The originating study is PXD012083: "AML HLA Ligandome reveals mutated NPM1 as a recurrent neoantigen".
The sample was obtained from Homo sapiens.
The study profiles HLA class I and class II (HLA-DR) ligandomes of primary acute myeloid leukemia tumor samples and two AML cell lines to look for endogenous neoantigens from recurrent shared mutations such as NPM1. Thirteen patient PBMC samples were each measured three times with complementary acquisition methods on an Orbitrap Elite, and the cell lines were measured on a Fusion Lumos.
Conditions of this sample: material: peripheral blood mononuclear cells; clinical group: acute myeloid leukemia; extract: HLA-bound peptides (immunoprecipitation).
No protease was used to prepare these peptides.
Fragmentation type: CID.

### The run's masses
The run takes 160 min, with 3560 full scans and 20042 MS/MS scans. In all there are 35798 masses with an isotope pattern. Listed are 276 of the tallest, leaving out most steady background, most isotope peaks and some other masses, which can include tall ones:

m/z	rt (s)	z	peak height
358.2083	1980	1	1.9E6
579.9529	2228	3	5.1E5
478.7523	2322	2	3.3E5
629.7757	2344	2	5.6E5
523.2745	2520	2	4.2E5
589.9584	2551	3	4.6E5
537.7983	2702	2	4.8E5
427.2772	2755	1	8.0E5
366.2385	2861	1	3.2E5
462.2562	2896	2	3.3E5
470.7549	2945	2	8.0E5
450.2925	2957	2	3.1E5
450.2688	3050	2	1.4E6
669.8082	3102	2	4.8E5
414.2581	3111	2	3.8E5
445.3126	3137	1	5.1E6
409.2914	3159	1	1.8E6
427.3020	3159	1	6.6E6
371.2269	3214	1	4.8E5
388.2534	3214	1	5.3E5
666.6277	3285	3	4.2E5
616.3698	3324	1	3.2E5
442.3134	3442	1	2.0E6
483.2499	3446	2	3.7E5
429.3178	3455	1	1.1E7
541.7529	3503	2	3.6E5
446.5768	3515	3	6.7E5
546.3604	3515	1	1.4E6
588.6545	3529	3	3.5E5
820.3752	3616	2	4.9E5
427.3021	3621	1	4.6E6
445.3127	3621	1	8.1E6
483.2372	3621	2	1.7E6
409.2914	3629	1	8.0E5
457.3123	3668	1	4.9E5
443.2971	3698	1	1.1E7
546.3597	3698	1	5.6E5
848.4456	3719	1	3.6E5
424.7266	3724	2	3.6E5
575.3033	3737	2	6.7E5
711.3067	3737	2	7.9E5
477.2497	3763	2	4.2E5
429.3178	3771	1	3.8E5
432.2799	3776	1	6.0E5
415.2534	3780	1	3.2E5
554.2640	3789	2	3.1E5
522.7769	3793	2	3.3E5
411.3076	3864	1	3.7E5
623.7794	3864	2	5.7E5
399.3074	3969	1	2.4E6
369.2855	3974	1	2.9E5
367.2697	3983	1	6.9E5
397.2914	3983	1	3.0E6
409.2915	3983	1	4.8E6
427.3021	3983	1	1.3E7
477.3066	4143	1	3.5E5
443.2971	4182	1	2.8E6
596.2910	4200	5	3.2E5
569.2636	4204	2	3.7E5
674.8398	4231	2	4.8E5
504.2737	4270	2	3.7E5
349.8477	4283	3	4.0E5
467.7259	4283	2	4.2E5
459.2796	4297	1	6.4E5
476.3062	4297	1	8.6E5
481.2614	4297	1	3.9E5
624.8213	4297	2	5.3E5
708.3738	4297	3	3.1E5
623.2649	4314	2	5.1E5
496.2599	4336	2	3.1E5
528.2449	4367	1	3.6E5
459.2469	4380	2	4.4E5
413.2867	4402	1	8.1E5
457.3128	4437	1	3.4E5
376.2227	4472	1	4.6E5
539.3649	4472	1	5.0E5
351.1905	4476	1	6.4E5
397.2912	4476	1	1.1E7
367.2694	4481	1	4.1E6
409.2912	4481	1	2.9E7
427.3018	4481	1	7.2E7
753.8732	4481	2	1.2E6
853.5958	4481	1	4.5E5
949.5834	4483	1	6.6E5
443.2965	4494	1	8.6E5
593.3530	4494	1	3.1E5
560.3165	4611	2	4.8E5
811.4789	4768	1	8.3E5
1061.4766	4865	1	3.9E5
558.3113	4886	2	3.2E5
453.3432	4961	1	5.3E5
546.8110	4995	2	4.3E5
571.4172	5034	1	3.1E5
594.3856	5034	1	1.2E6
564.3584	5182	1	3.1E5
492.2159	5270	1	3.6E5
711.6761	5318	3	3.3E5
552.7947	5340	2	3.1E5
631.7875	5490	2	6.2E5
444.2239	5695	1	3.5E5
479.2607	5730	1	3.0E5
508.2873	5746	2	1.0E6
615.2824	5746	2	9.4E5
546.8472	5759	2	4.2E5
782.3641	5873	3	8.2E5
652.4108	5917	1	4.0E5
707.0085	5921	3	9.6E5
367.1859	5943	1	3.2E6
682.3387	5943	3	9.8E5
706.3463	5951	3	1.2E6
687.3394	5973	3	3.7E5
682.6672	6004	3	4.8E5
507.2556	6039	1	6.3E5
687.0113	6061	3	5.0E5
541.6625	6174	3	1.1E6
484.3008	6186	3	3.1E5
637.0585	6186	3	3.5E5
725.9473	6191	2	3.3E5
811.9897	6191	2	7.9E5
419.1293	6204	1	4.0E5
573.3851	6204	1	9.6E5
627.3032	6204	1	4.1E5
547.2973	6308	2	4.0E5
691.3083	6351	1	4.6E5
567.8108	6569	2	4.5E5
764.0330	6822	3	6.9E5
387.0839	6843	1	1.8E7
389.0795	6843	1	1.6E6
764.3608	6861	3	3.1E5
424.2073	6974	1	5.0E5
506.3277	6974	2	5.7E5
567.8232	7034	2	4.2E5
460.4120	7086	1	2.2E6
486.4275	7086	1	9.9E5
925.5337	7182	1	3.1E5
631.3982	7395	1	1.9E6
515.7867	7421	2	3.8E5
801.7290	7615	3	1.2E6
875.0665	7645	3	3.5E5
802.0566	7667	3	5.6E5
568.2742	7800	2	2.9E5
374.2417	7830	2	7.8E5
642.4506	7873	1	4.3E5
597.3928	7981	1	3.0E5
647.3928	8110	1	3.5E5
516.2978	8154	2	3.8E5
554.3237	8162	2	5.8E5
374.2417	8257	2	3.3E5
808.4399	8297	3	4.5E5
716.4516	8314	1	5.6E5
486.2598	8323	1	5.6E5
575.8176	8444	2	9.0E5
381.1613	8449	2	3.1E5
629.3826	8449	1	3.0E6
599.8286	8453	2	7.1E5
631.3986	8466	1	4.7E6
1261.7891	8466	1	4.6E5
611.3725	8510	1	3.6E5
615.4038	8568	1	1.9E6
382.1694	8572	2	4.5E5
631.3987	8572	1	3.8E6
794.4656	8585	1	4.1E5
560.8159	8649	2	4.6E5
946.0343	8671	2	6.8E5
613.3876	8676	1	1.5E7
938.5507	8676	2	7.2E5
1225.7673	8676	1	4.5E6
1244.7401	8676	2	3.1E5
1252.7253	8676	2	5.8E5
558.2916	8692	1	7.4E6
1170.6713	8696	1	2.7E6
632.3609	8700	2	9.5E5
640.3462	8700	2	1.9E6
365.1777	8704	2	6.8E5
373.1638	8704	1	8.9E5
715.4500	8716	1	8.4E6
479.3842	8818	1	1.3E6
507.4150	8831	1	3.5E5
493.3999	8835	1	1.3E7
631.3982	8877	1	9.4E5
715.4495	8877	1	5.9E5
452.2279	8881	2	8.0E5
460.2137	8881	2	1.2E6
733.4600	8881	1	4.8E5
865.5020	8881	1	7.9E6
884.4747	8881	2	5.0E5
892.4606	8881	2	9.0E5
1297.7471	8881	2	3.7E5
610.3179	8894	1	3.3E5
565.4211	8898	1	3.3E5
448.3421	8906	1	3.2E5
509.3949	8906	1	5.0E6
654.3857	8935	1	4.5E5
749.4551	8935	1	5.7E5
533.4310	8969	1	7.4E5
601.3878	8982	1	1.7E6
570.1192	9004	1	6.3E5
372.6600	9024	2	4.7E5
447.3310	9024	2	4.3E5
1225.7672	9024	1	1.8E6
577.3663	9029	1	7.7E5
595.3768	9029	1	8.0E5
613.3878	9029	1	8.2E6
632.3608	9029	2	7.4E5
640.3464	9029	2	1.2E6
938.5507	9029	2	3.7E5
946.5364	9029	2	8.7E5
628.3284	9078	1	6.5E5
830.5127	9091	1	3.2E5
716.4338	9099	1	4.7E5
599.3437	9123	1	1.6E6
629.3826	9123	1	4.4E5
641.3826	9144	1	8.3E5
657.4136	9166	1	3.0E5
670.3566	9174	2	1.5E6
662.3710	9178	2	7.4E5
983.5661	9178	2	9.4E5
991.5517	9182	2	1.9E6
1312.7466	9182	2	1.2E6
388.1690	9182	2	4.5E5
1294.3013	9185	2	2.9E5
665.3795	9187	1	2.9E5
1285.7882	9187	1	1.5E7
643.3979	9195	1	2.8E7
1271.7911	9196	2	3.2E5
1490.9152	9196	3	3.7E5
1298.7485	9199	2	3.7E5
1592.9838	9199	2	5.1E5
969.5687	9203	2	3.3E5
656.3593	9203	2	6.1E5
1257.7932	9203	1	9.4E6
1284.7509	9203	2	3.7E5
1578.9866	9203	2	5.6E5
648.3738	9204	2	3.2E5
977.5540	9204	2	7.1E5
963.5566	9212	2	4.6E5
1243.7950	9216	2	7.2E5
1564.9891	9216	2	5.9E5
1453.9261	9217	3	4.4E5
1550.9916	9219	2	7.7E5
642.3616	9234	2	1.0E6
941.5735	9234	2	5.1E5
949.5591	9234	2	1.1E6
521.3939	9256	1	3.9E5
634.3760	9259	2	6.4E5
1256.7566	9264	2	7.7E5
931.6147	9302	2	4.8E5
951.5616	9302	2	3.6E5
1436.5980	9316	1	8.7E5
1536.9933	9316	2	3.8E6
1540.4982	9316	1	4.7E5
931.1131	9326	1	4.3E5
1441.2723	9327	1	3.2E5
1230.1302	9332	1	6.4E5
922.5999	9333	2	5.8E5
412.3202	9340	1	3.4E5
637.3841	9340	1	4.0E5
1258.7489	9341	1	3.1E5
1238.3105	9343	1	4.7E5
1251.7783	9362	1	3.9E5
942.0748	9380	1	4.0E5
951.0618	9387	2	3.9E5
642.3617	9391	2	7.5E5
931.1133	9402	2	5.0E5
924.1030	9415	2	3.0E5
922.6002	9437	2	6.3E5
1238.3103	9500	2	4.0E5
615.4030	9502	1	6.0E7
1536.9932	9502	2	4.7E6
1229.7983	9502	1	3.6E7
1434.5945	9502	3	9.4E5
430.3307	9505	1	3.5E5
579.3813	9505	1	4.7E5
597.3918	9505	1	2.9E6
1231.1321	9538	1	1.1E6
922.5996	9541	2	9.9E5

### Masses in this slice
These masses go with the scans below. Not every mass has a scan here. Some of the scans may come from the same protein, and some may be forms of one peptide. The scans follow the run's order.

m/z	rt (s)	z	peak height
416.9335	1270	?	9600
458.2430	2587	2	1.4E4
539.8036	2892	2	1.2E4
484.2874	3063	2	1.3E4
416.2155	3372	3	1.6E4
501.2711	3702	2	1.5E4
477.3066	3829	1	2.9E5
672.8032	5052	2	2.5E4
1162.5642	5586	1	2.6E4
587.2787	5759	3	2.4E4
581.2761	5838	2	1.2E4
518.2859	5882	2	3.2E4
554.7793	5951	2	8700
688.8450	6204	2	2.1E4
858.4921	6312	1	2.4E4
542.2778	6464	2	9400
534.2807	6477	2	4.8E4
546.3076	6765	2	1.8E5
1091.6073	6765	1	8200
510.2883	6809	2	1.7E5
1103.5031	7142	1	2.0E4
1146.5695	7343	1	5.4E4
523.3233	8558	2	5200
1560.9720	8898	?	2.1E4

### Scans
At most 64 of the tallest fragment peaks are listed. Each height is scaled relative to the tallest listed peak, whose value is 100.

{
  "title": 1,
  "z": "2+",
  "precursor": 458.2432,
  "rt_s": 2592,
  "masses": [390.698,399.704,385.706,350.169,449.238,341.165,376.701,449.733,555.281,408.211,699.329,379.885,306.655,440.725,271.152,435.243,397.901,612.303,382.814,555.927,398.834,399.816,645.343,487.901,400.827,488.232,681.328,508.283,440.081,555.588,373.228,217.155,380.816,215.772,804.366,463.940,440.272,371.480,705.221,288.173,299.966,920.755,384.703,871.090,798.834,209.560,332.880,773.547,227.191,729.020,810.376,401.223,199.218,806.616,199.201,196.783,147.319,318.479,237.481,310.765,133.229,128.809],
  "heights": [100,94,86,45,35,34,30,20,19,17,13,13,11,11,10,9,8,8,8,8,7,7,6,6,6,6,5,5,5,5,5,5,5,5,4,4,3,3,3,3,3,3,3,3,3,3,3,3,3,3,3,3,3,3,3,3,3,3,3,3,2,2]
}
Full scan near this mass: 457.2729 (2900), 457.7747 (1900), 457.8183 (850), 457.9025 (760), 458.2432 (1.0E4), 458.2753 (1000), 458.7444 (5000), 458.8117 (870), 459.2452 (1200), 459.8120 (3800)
Peaks accounted for: 390.70 = b7-H2O++, 399.70 = b7++, 350.17 = b6++, 449.24 = precursor-H2O++, 341.17 = b6-H2O++, 449.73 = precursor-NH3++, 555.28 = b4+, 408.21 = b3+, 699.33 = b6+, 306.66 = b5++, 271.15 = b2+, 612.30 = b5+, 645.34 = y6+, 681.33 = b6-H2O+, 508.28 = y5+, 217.16 = y2+, 401.22 = y7++
Matches: {"NRHFGSVV": 0.99}

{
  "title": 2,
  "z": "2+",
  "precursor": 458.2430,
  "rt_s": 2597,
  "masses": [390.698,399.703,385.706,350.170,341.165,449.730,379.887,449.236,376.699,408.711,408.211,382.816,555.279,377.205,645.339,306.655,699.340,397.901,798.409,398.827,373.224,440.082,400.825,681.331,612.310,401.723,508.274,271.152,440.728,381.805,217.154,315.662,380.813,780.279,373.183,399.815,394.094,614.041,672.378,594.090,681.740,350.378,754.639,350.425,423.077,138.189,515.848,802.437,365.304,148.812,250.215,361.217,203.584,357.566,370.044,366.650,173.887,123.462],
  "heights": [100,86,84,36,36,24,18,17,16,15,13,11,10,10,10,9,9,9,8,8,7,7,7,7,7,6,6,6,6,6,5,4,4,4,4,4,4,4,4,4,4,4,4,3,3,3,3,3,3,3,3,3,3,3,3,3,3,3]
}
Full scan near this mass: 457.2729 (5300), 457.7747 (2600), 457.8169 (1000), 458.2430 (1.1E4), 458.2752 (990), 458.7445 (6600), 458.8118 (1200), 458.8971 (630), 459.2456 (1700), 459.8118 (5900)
Same precursor as scan 1 and at about the same time. Shared peaks include scan 1's b5+, b5++, b6+, b6++, b7++, y2+, y5+ and y6+.
Peaks accounted for: 390.70 = b7-H2O++, 399.70 = b7++, 350.17 = b6++, 341.17 = b6-H2O++, 449.73 = precursor-NH3++, 449.24 = precursor-H2O++, 408.21 = b3+, 555.28 = b4+, 645.34 = y6+, 306.66 = b5++, 699.34 = b6+, 798.41 = b7+, 681.33 = b6-H2O+, 612.31 = b5+, 508.27 = y5+, 271.15 = b2+, 217.15 = y2+
Matches: {"NRHFGSVV": 0.99}

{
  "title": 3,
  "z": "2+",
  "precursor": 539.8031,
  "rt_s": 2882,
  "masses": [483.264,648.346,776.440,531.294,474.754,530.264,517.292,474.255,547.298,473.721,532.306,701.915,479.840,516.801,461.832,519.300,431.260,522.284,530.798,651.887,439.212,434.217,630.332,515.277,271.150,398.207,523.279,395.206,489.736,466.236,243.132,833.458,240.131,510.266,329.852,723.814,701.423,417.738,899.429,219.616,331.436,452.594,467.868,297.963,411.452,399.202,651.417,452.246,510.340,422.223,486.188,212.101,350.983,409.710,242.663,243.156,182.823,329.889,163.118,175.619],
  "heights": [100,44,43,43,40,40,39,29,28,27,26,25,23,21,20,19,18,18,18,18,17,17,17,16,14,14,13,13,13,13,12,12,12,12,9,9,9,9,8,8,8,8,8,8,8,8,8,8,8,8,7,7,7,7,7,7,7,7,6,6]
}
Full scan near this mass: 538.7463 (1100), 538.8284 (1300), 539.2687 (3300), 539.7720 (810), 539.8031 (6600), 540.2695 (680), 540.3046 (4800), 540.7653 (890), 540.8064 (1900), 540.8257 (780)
Peaks accounted for: 648.35 = b5+, 776.44 = b6+, 531.29 = precursor-NH3++, 474.26 = b8++, 547.30 = b4+, 532.31 = y5+, 519.30 = a4+, 431.26 = y4+, 530.80 = precursor-H2O++, 434.22 = b3+, 630.33 = b5-H2O+, 515.28 = y5-NH3+, 271.15 = b2+, 833.46 = b7+, 243.16 = a2+
Matches: {"NRYITKGNL": 0.99}

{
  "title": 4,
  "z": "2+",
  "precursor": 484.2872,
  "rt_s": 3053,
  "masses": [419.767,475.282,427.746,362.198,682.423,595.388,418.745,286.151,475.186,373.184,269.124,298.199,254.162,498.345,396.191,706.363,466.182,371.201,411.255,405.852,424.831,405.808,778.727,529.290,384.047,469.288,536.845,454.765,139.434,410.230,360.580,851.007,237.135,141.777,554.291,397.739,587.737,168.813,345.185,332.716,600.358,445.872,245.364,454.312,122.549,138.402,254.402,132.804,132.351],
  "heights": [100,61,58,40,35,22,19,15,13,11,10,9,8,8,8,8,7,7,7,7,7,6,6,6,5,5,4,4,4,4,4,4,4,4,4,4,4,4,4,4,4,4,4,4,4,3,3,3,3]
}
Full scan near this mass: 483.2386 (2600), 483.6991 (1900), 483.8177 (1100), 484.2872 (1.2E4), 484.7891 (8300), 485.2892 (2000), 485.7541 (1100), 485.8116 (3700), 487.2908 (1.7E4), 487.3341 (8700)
Peaks accounted for: 419.77 = y7++, 475.28 = precursor-H2O++, 362.20 = b6++, 682.42 = y6+, 595.39 = y5+, 418.75 = b7++, 286.15 = b2+, 373.18 = b3+, 269.12 = b2-NH3+, 298.20 = y5++, 254.16 = int. PR, 498.35 = y4+, 706.36 = b6-NH3+, 411.26 = y7-NH3++, 410.23 = b7-NH3++, 345.19 = a3+, 332.72 = y6-H2O++
Matches: {"ERSPPRIL": 0.99}

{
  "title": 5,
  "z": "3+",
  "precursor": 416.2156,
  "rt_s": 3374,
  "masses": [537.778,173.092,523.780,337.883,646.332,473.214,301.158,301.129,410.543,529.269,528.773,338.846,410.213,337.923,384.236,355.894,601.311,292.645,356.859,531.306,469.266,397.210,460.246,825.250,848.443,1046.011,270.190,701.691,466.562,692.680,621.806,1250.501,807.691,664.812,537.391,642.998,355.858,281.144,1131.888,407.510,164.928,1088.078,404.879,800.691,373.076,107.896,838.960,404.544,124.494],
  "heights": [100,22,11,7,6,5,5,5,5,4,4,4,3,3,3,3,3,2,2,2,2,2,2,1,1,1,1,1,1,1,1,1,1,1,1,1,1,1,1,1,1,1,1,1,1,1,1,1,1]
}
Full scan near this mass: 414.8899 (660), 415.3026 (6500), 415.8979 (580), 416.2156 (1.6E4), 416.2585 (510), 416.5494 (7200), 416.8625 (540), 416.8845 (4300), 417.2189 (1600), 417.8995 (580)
Peaks accounted for: 537.78 = b8++, 173.09 = y2+, 646.33 = b5+, 473.21 = y4+, 301.16 = y5++, 301.13 = int. YH, 410.54 = precursor-NH3+++, 529.27 = b8-NH3++, 528.77 = b8-H2O++, 410.21 = precursor-H2O+++, 384.24 = b3+, 601.31 = y5+, 292.65 = y5-NH3++, 531.31 = b4+, 460.25 = b7-H2O++, 270.19 = b2+
Matches: {"RINFDKYHPG": 0.99}

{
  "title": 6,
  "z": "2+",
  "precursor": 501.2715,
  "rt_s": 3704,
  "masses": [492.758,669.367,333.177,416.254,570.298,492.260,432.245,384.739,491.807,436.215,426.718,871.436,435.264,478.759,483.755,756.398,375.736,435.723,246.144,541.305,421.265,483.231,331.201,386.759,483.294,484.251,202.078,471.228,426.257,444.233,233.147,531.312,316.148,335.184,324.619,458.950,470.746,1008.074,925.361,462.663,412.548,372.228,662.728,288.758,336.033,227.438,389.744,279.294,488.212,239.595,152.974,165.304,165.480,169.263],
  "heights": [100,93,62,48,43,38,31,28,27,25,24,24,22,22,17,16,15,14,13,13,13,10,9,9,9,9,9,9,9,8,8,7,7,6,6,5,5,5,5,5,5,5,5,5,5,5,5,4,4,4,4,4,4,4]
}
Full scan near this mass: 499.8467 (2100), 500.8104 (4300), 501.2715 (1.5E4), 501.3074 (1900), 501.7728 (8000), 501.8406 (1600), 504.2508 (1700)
Peaks accounted for: 492.76 = precursor-NH3++, 669.37 = b6+, 333.18 = y3+, 570.30 = b5+, 432.25 = y4+, 426.72 = b8-H2O++, 756.40 = b7+, 435.72 = b8++, 246.14 = y2+, 471.23 = b4+, 531.31 = y5+, 316.15 = y3-NH3+, 335.18 = b6++
Matches: {"DRAQVVSNL": 0.99}

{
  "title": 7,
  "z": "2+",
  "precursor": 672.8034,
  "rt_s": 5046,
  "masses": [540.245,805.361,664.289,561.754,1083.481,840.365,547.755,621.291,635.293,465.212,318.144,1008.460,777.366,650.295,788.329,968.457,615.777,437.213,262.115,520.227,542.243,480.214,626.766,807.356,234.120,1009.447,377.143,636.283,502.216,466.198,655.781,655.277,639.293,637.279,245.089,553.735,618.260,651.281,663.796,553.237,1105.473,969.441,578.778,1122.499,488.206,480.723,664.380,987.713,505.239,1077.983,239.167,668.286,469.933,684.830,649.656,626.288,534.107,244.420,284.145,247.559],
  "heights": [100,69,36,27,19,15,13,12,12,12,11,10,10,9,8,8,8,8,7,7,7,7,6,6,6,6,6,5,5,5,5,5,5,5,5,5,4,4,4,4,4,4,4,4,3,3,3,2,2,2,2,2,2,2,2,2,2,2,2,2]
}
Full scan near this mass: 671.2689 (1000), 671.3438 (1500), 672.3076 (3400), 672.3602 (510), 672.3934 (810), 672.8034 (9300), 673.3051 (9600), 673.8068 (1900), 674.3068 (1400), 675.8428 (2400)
Peaks accounted for: 540.25 = y5+, 805.36 = b6+, 664.29 = precursor-NH3++, 561.75 = b9++, 1083.48 = y9+, 840.37 = y7+, 635.29 = b10++, 465.21 = int. PGYF, 318.14 = int. PGY, 777.37 = a6+, 650.30 = b5-H2O+, 788.33 = b6-NH3+, 968.46 = y8+, 615.78 = y10++, 262.12 = b2+, 542.24 = y9++, 480.21 = b8++, 626.77 = b10-NH3++, 234.12 = a2+, 377.14 = b3+, 245.09 = b2-NH3+, 553.74 = b9-NH3++ isotope, 651.28 = b5-NH3+, 663.80 = precursor-H2O++, 553.24 = b9-NH3++, 1105.47 = b9-NH3+, 1122.50 = b9+, 488.21 = b4-NH3+, 505.24 = b4+, 626.29 = b10-H2O++
Matches: {"NFDKYHPGYFG": 0.99}

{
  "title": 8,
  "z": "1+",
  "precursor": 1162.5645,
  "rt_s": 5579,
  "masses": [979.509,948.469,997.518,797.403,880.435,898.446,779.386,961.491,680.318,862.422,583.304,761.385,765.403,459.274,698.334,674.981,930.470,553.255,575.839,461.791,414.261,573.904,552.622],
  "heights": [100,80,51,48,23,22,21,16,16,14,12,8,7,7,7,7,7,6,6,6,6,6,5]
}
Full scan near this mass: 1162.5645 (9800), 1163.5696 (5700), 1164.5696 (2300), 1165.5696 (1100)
Peaks accounted for: 979.51 = b10-H2O+, 948.47 = y9+, 997.52 = b10+, 797.40 = b8+, 880.44 = b9-H2O+, 898.45 = b9+, 779.39 = b8-H2O+, 680.32 = b7-H2O+, 583.30 = int. PDGTLV, 698.33 = b7+
Matches: {"DVPDGTLVTVM(ox)": 0.99}

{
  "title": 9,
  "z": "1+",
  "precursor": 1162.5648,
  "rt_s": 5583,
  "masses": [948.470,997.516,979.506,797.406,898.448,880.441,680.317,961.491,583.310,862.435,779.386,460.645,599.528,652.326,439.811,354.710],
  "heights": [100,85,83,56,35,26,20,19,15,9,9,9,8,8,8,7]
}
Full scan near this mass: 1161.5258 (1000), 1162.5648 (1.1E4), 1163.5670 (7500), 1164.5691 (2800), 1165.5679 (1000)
Same precursor as scan 8 and at about the same time. The peaks in common include that scan's b8+, b9+, b10+ and y9+.
Peaks accounted for: 948.47 = y9+, 997.52 = b10+, 979.51 = b10-H2O+, 797.41 = b8+, 898.45 = b9+, 880.44 = b9-H2O+, 680.32 = b7-H2O+, 583.31 = int. PDGTLV, 779.39 = b8-H2O+
Matches: {"DVPDGTLVTVM(ox)": 0.90}

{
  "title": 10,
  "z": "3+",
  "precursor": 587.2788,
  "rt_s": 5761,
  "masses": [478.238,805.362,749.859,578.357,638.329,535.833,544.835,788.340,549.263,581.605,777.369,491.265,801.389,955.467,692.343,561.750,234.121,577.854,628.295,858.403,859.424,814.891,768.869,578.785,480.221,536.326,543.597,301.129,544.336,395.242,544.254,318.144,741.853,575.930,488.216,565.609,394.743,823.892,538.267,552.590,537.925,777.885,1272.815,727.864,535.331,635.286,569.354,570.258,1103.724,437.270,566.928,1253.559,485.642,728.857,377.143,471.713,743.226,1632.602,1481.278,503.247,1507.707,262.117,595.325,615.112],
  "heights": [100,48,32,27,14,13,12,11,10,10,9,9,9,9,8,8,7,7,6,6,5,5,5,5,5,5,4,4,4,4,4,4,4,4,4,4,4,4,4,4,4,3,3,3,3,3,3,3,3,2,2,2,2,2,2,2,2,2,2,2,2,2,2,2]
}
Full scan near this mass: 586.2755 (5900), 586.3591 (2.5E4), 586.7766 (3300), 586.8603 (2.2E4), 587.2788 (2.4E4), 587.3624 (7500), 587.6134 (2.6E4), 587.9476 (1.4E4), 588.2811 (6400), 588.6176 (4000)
Against scan 7, the neutral mass is about 415.22 Da heavier. The peaks in common include that scan's b2+, b3+, b6+, b8++, b9++ and b10++. Shifted by that mass, divided by the ion's charge: that scan's y5+ to 955.47 (y9+ here), y9++ to 749.86 (y13++ here).
Peaks accounted for: 478.24 = y9++, 805.36 = b6+, 749.86 = y13++, 638.33 = y6+, 788.34 = b6-NH3+, 549.26 = y14+++, 581.61 = precursor-NH3+++, 777.37 = b13++, 491.27 = y5+, 801.39 = y7+, 955.47 = y9+, 692.34 = y12++, 561.75 = b9++, 234.12 = a2+, 628.30 = y11++, 858.40 = y8+, 814.89 = y14-NH3++, 768.87 = b13-NH3++, 480.22 = b8++, 301.13 = int. YH, 318.14 = int. PGY, 488.22 = b4-NH3+, 635.29 = b10++, 377.14 = b3+, 471.71 = b8-NH3++, 262.12 = b2+
Matches: {"NFDKYHPGYFGKVGM": 0.99}

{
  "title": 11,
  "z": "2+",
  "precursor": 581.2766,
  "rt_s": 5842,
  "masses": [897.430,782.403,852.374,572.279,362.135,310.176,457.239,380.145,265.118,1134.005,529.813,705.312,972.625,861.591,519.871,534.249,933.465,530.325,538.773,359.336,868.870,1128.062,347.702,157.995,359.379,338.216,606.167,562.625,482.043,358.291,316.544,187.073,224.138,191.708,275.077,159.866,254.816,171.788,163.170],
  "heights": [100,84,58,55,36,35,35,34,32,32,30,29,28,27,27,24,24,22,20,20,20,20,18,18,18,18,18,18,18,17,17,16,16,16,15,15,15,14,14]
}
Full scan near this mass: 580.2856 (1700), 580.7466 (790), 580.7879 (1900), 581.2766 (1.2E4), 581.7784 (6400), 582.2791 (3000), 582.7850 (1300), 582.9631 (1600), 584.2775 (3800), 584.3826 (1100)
Peaks accounted for: 897.43 = y7+, 782.40 = y6+, 852.37 = b7+, 572.28 = precursor-H2O++, 362.14 = b3-H2O+, 310.18 = y2+, 457.24 = y3+, 380.15 = b3+, 265.12 = b2+, 705.31 = b6+
Matches: {"YTDPEVFKY": 0.99}

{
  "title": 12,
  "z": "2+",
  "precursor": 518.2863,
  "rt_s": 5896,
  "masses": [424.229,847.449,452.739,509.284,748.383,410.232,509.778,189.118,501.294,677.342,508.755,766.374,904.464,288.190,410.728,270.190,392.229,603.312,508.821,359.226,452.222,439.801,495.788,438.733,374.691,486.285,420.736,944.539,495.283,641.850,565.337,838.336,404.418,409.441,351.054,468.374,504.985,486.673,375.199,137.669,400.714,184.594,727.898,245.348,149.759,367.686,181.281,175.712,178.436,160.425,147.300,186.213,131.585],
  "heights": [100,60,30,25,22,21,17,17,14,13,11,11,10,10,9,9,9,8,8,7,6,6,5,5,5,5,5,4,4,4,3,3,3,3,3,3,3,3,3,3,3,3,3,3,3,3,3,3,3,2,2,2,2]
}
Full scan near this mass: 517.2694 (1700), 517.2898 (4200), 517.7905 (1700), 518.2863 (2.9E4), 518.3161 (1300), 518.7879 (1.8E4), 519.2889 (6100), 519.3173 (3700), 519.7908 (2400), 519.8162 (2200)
Peaks accounted for: 424.23 = b7++, 847.45 = b7+, 452.74 = b8++, 509.28 = precursor-H2O++, 748.38 = b6+, 509.78 = precursor-NH3++, 189.12 = y2+, 677.34 = b5+, 766.37 = y7+, 904.46 = b8+, 288.19 = y3+, 270.19 = b2+, 603.31 = y6+, 359.23 = y4+, 374.69 = b6++, 486.29 = precursor-CH4SO++
Matches: {"LRYPM(ox)AVGL": 0.98}

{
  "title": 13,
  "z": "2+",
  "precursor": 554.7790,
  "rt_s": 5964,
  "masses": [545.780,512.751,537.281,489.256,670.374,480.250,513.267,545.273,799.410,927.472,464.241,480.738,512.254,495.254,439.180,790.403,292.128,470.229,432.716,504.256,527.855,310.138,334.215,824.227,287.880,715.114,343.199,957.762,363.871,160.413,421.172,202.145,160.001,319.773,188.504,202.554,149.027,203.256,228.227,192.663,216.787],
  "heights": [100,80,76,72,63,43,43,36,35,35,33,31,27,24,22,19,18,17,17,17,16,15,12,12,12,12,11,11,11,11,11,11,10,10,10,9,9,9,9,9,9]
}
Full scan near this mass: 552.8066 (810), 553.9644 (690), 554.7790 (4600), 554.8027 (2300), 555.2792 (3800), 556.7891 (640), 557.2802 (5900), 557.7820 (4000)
Peaks accounted for: 545.78 = precursor-H2O++, 670.37 = b6+, 799.41 = b7+, 927.47 = b8+, 464.24 = b8++, 439.18 = y3+, 292.13 = y2-H2O+, 310.14 = y2+, 343.20 = b3+, 421.17 = y3-H2O+
Matches: {"DVKDVIEQY": 0.98}

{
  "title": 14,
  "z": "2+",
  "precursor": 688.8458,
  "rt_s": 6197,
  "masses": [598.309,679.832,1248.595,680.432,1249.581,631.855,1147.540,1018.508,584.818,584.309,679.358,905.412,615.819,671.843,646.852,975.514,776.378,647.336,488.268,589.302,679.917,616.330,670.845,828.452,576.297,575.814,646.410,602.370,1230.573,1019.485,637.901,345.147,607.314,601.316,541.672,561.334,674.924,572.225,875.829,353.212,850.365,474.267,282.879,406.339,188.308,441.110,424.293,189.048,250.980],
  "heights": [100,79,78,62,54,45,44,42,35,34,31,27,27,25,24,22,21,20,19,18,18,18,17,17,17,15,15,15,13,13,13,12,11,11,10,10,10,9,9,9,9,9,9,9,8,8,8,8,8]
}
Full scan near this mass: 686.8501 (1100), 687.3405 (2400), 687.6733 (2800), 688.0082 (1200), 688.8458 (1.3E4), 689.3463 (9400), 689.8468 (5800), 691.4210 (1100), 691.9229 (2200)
Peaks accounted for: 598.31 = b10++, 679.83 = precursor-H2O++, 1248.60 = y10+, 1147.54 = y9+, 1018.51 = y8+, 905.41 = y7+, 975.51 = b8+, 776.38 = y6+, 488.27 = b8++, 589.30 = b10-H2O++, 828.45 = b7+, 1230.57 = y10-H2O+, 345.15 = y2+, 601.32 = b5+
Matches: {"KTELERAFGYY": 0.99}

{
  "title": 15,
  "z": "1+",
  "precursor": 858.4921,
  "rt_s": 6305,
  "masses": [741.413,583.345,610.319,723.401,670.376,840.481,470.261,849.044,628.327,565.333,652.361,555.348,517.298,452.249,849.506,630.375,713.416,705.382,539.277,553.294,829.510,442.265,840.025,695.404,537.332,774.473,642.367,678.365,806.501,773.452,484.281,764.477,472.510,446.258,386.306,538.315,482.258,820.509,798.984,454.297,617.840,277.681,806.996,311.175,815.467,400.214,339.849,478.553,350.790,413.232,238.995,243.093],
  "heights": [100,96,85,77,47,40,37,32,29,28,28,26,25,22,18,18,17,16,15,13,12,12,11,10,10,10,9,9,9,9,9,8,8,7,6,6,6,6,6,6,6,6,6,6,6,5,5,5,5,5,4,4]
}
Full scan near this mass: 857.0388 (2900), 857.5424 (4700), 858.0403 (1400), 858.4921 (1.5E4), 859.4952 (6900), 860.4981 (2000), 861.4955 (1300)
Peaks accounted for: 741.41 = b8+, 583.35 = b6+, 723.40 = b8-H2O+, 670.38 = b7+, 840.48 = precursor-H2O+, 470.26 = b5+, 565.33 = b6-H2O+, 652.36 = b7-H2O+, 555.35 = a6+, 517.30 = y6+, 452.25 = b5-H2O+, 630.38 = y7+, 713.42 = a8+, 442.27 = a5+, 446.26 = y5+
Matches: {"EVIAGISAV": 0.99}

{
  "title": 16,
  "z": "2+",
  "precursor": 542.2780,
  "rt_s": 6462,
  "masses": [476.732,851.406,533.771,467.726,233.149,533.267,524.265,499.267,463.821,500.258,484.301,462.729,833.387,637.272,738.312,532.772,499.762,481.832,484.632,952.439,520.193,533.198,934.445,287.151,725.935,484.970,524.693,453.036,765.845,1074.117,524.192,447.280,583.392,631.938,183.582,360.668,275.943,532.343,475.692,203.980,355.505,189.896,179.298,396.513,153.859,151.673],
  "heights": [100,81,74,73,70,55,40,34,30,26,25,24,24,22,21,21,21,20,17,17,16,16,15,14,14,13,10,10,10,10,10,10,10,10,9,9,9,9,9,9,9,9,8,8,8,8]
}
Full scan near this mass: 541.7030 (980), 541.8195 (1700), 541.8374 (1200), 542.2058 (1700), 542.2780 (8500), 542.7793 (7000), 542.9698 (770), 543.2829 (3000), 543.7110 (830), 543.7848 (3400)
Peaks accounted for: 476.73 = b8++, 851.41 = b7+, 533.77 = precursor-NH3++, 467.73 = b8-H2O++, 233.15 = y2+, 533.27 = precursor-H2O++, 833.39 = b7-H2O+, 637.27 = b5+, 738.31 = b6+, 952.44 = b8+, 934.45 = b8-H2O+, 447.28 = y4+
Matches: {"ERMGYTITL": 0.95}

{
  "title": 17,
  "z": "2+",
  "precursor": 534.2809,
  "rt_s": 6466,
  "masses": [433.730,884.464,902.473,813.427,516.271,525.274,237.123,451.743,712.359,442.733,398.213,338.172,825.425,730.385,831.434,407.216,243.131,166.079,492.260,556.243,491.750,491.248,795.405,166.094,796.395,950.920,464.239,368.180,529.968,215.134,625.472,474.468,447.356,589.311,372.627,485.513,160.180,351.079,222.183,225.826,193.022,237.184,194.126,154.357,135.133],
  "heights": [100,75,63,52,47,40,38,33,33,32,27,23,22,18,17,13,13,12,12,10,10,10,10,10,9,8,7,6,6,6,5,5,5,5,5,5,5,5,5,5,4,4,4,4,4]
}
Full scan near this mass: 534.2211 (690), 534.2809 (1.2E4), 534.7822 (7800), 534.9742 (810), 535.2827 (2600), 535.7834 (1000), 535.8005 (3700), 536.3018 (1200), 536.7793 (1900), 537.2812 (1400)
Peaks accounted for: 884.46 = b8-H2O+, 902.47 = b8+, 813.43 = b7-H2O+, 525.27 = precursor-H2O++, 237.12 = y2+, 451.74 = b8++, 442.73 = b8-H2O++, 338.17 = y3+, 825.43 = y7+, 730.39 = b6+, 831.43 = b7+, 407.22 = b7-H2O++, 243.13 = b2+, 556.24 = y5+
Matches: {"ELIRSMTAF": 0.99}

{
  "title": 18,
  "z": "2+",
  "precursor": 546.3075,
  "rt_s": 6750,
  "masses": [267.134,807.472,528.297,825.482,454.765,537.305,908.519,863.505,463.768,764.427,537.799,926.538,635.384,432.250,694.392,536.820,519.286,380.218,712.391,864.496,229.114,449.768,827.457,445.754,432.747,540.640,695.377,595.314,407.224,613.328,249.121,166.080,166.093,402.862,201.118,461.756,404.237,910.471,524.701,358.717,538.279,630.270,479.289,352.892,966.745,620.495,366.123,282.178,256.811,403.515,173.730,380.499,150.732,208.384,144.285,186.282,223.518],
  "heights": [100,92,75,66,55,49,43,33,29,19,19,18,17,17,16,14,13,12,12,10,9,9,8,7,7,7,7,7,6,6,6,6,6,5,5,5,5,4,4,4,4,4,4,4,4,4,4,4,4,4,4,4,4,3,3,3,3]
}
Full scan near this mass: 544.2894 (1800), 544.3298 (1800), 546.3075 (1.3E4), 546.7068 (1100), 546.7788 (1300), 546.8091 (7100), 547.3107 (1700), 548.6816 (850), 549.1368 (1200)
Peaks accounted for: 267.13 = y2+, 807.47 = b7-H2O+, 825.48 = b7+, 454.77 = b8-H2O++, 537.31 = precursor-H2O++, 908.52 = b8-H2O+, 863.51 = y7+, 463.77 = b8++, 764.43 = y6+, 537.80 = precursor-NH3++, 926.54 = b8+, 635.38 = y5+, 432.25 = y7++, 694.39 = b6-H2O+, 380.22 = y3+, 712.39 = b6+, 229.11 = b2+, 695.38 = b6-NH3+, 595.31 = b5-H2O+, 613.33 = b5+, 249.12 = y2-H2O+, 404.24 = b7-H2O++, 479.29 = y4+
Matches: {"EVVERVLTF": 0.99}

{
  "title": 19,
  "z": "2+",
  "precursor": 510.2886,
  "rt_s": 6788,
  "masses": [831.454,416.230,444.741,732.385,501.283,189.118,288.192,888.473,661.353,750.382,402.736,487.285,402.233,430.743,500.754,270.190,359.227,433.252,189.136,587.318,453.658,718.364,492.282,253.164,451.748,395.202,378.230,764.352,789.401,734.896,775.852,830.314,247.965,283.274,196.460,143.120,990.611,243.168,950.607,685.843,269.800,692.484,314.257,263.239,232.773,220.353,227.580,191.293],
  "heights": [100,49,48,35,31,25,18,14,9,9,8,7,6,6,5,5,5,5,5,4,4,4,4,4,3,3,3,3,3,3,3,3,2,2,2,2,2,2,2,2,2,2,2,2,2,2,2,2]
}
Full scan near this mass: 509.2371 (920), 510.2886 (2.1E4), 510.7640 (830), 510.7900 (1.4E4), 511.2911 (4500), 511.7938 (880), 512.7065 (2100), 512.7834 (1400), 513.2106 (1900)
Relative to scan 12, this peptide measures about 16.00 Da lighter. Recurring here: that scan's b2+, y3+ and y4+. Moved by the same mass, divided by the ion's charge: scan 12's b5+ to 661.35, b6+ to 732.39, b7+ to 831.45, b7++ to 416.23, b8+ to 888.47.
Peaks accounted for: 831.45 = b7+, 416.23 = b7++, 444.74 = b8++, 732.39 = b6+, 501.28 = precursor-H2O++, 288.19 = y3+, 888.47 = b8+, 661.35 = b5+, 750.38 = y7+, 270.19 = b2+, 359.23 = y4+, 433.25 = b3+, 587.32 = y6+, 253.16 = b2-NH3+
Matches: {"LRYPMAVGL": 0.99}

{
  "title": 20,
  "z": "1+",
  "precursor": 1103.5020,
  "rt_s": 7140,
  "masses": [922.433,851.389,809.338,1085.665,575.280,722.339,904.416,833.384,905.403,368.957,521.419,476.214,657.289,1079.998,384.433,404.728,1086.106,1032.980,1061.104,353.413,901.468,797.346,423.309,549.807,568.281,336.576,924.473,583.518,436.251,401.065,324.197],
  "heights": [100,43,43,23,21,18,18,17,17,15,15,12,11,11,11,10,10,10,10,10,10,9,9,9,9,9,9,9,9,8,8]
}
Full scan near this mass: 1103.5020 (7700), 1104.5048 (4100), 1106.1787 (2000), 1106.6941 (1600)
Peaks accounted for: 922.43 = b8+, 851.39 = b7+, 575.28 = b5+, 722.34 = b6+, 904.42 = b8-H2O+, 833.38 = b7-H2O+, 905.40 = b8-NH3+, 476.21 = int. AQFE, 657.29 = y5+
Matches: {"FIDAQFEAY": 0.99}

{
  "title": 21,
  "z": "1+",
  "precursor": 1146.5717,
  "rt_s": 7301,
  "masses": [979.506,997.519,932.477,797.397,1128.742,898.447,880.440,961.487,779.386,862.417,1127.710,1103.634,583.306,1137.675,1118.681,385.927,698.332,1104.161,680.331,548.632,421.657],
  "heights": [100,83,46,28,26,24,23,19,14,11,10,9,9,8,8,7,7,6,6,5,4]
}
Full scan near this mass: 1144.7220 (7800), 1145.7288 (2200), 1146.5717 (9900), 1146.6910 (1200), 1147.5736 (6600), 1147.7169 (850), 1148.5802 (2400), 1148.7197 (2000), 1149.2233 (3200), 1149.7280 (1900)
Compared with scan 8, the neutral mass is about 15.99 Da lighter. Recurring here: that scan's b7+, b8+, b9+ and b10+. Shifted by that mass: scan 8's y9+ to 932.48.
Peaks accounted for: 979.51 = b10-H2O+, 997.52 = b10+, 932.48 = y9+, 797.40 = b8+, 898.45 = b9+, 880.44 = b9-H2O+, 779.39 = b8-H2O+, 583.31 = int. PDGTLV, 698.33 = b7+, 680.33 = b7-H2O+
Matches: {"DVPDGTLVTVM": 0.99}

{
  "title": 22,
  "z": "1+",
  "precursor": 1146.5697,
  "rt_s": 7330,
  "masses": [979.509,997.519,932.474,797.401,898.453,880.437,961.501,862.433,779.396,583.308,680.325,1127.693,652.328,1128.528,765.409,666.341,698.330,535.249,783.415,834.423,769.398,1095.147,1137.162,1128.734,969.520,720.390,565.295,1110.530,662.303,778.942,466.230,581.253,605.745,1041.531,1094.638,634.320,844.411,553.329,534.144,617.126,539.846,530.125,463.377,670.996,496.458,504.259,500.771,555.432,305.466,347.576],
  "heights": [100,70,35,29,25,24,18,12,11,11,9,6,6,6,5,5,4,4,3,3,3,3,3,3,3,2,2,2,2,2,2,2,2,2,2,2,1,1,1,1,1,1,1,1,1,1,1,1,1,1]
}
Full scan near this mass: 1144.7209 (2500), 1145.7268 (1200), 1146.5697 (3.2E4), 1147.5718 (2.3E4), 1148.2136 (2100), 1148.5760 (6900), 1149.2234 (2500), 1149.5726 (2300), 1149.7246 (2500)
The same precursor as scan 21 and at about the same time. Shared peaks include scan 21's b7+, b8+, b9+, b10+ and y9+.
Peaks accounted for: 979.51 = b10-H2O+, 997.52 = b10+, 932.47 = y9+, 797.40 = b8+, 898.45 = b9+, 880.44 = b9-H2O+, 779.40 = b8-H2O+, 583.31 = int. PDGTLV, 680.33 = b7-H2O+, 698.33 = b7+, 969.52 = a10+, 720.39 = y7+
Matches: {"DVPDGTLVTVM": 0.99}

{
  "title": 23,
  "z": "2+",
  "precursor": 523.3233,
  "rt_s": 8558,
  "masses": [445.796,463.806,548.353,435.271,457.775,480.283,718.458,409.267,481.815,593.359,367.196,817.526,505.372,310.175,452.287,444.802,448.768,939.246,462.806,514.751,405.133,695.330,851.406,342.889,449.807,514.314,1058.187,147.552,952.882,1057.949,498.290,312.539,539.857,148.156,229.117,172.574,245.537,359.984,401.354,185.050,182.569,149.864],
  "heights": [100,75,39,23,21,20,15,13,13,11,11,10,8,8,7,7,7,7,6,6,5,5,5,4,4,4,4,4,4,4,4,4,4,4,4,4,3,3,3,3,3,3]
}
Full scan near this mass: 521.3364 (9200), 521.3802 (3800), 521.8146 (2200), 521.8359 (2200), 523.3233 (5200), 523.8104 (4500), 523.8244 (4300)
Peaks accounted for: 548.35 = y4+, 435.27 = y3+, 457.78 = b8++, 480.28 = b5-H2O+, 718.46 = y6+, 409.27 = y7++, 593.36 = b6-H2O+, 367.20 = b4-H2O+, 817.53 = y7+, 310.18 = b3-H2O+, 448.77 = b8-H2O++, 514.31 = precursor-H2O++, 498.29 = b5+, 229.12 = b2+
Matches: {"EVVGLIFRL": 0.99}

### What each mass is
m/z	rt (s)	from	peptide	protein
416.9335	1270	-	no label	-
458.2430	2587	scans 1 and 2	NRHFGSVV	FAF1
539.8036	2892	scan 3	NRYITKGNL	PPP4R3B
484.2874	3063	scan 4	ERSPPRIL	RUNX1
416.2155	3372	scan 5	RINFDKYHPG	RPL27A
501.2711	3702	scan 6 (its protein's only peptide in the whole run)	DRAQVVSNL	TLN1 (rests on one peptide)
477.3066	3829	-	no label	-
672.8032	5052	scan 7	NFDKYHPGYFG	RPL27A
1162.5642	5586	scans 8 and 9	DVPDGTLVTVM(ox)	RUNX1
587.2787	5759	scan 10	NFDKYHPGYFGKVGM	RPL27A
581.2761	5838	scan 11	YTDPEVFKY	PTGIS
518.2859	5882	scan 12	LRYPM(ox)AVGL	RPL36
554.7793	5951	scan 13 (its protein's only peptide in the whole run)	DVKDVIEQY	KCNQ3 (or a close relative) (rests on one peptide)
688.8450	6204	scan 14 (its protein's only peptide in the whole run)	KTELERAFGYY	SRSF3 (rests on one peptide)
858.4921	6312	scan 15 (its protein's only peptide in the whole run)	EVIAGISAV	MLC1 (rests on one peptide)
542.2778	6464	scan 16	ERMGYTITL	SPG11
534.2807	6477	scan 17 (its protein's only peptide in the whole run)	ELIRSMTAF	CMSS1 (rests on one peptide)
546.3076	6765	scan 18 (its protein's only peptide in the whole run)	EVVERVLTF	FBXO22 (rests on one peptide)
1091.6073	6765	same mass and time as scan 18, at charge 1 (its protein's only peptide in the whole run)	EVVERVLTF	FBXO22 (rests on one peptide)
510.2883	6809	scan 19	LRYPMAVGL	RPL36
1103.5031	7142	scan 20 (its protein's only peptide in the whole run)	FIDAQFEAY	SEPTIN6 (rests on one peptide)
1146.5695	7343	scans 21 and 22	DVPDGTLVTVM	RUNX1
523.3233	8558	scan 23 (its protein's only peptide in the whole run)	EVVGLIFRL	ATAD1 (rests on one peptide)
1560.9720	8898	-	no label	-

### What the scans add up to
- Scans 4, 8, 9, 21 and 22: 2 peptides of Runt-related transcription factor 1 (RUNX1, Q01196). These scans cover residues 96-106 and 395-402 of its 453 residues.
- Scans 5, 7 and 10: 3 peptides of Large ribosomal subunit protein uL15 (RPL27A, P46776). These scans cover residues 42-58 of its 148 residues.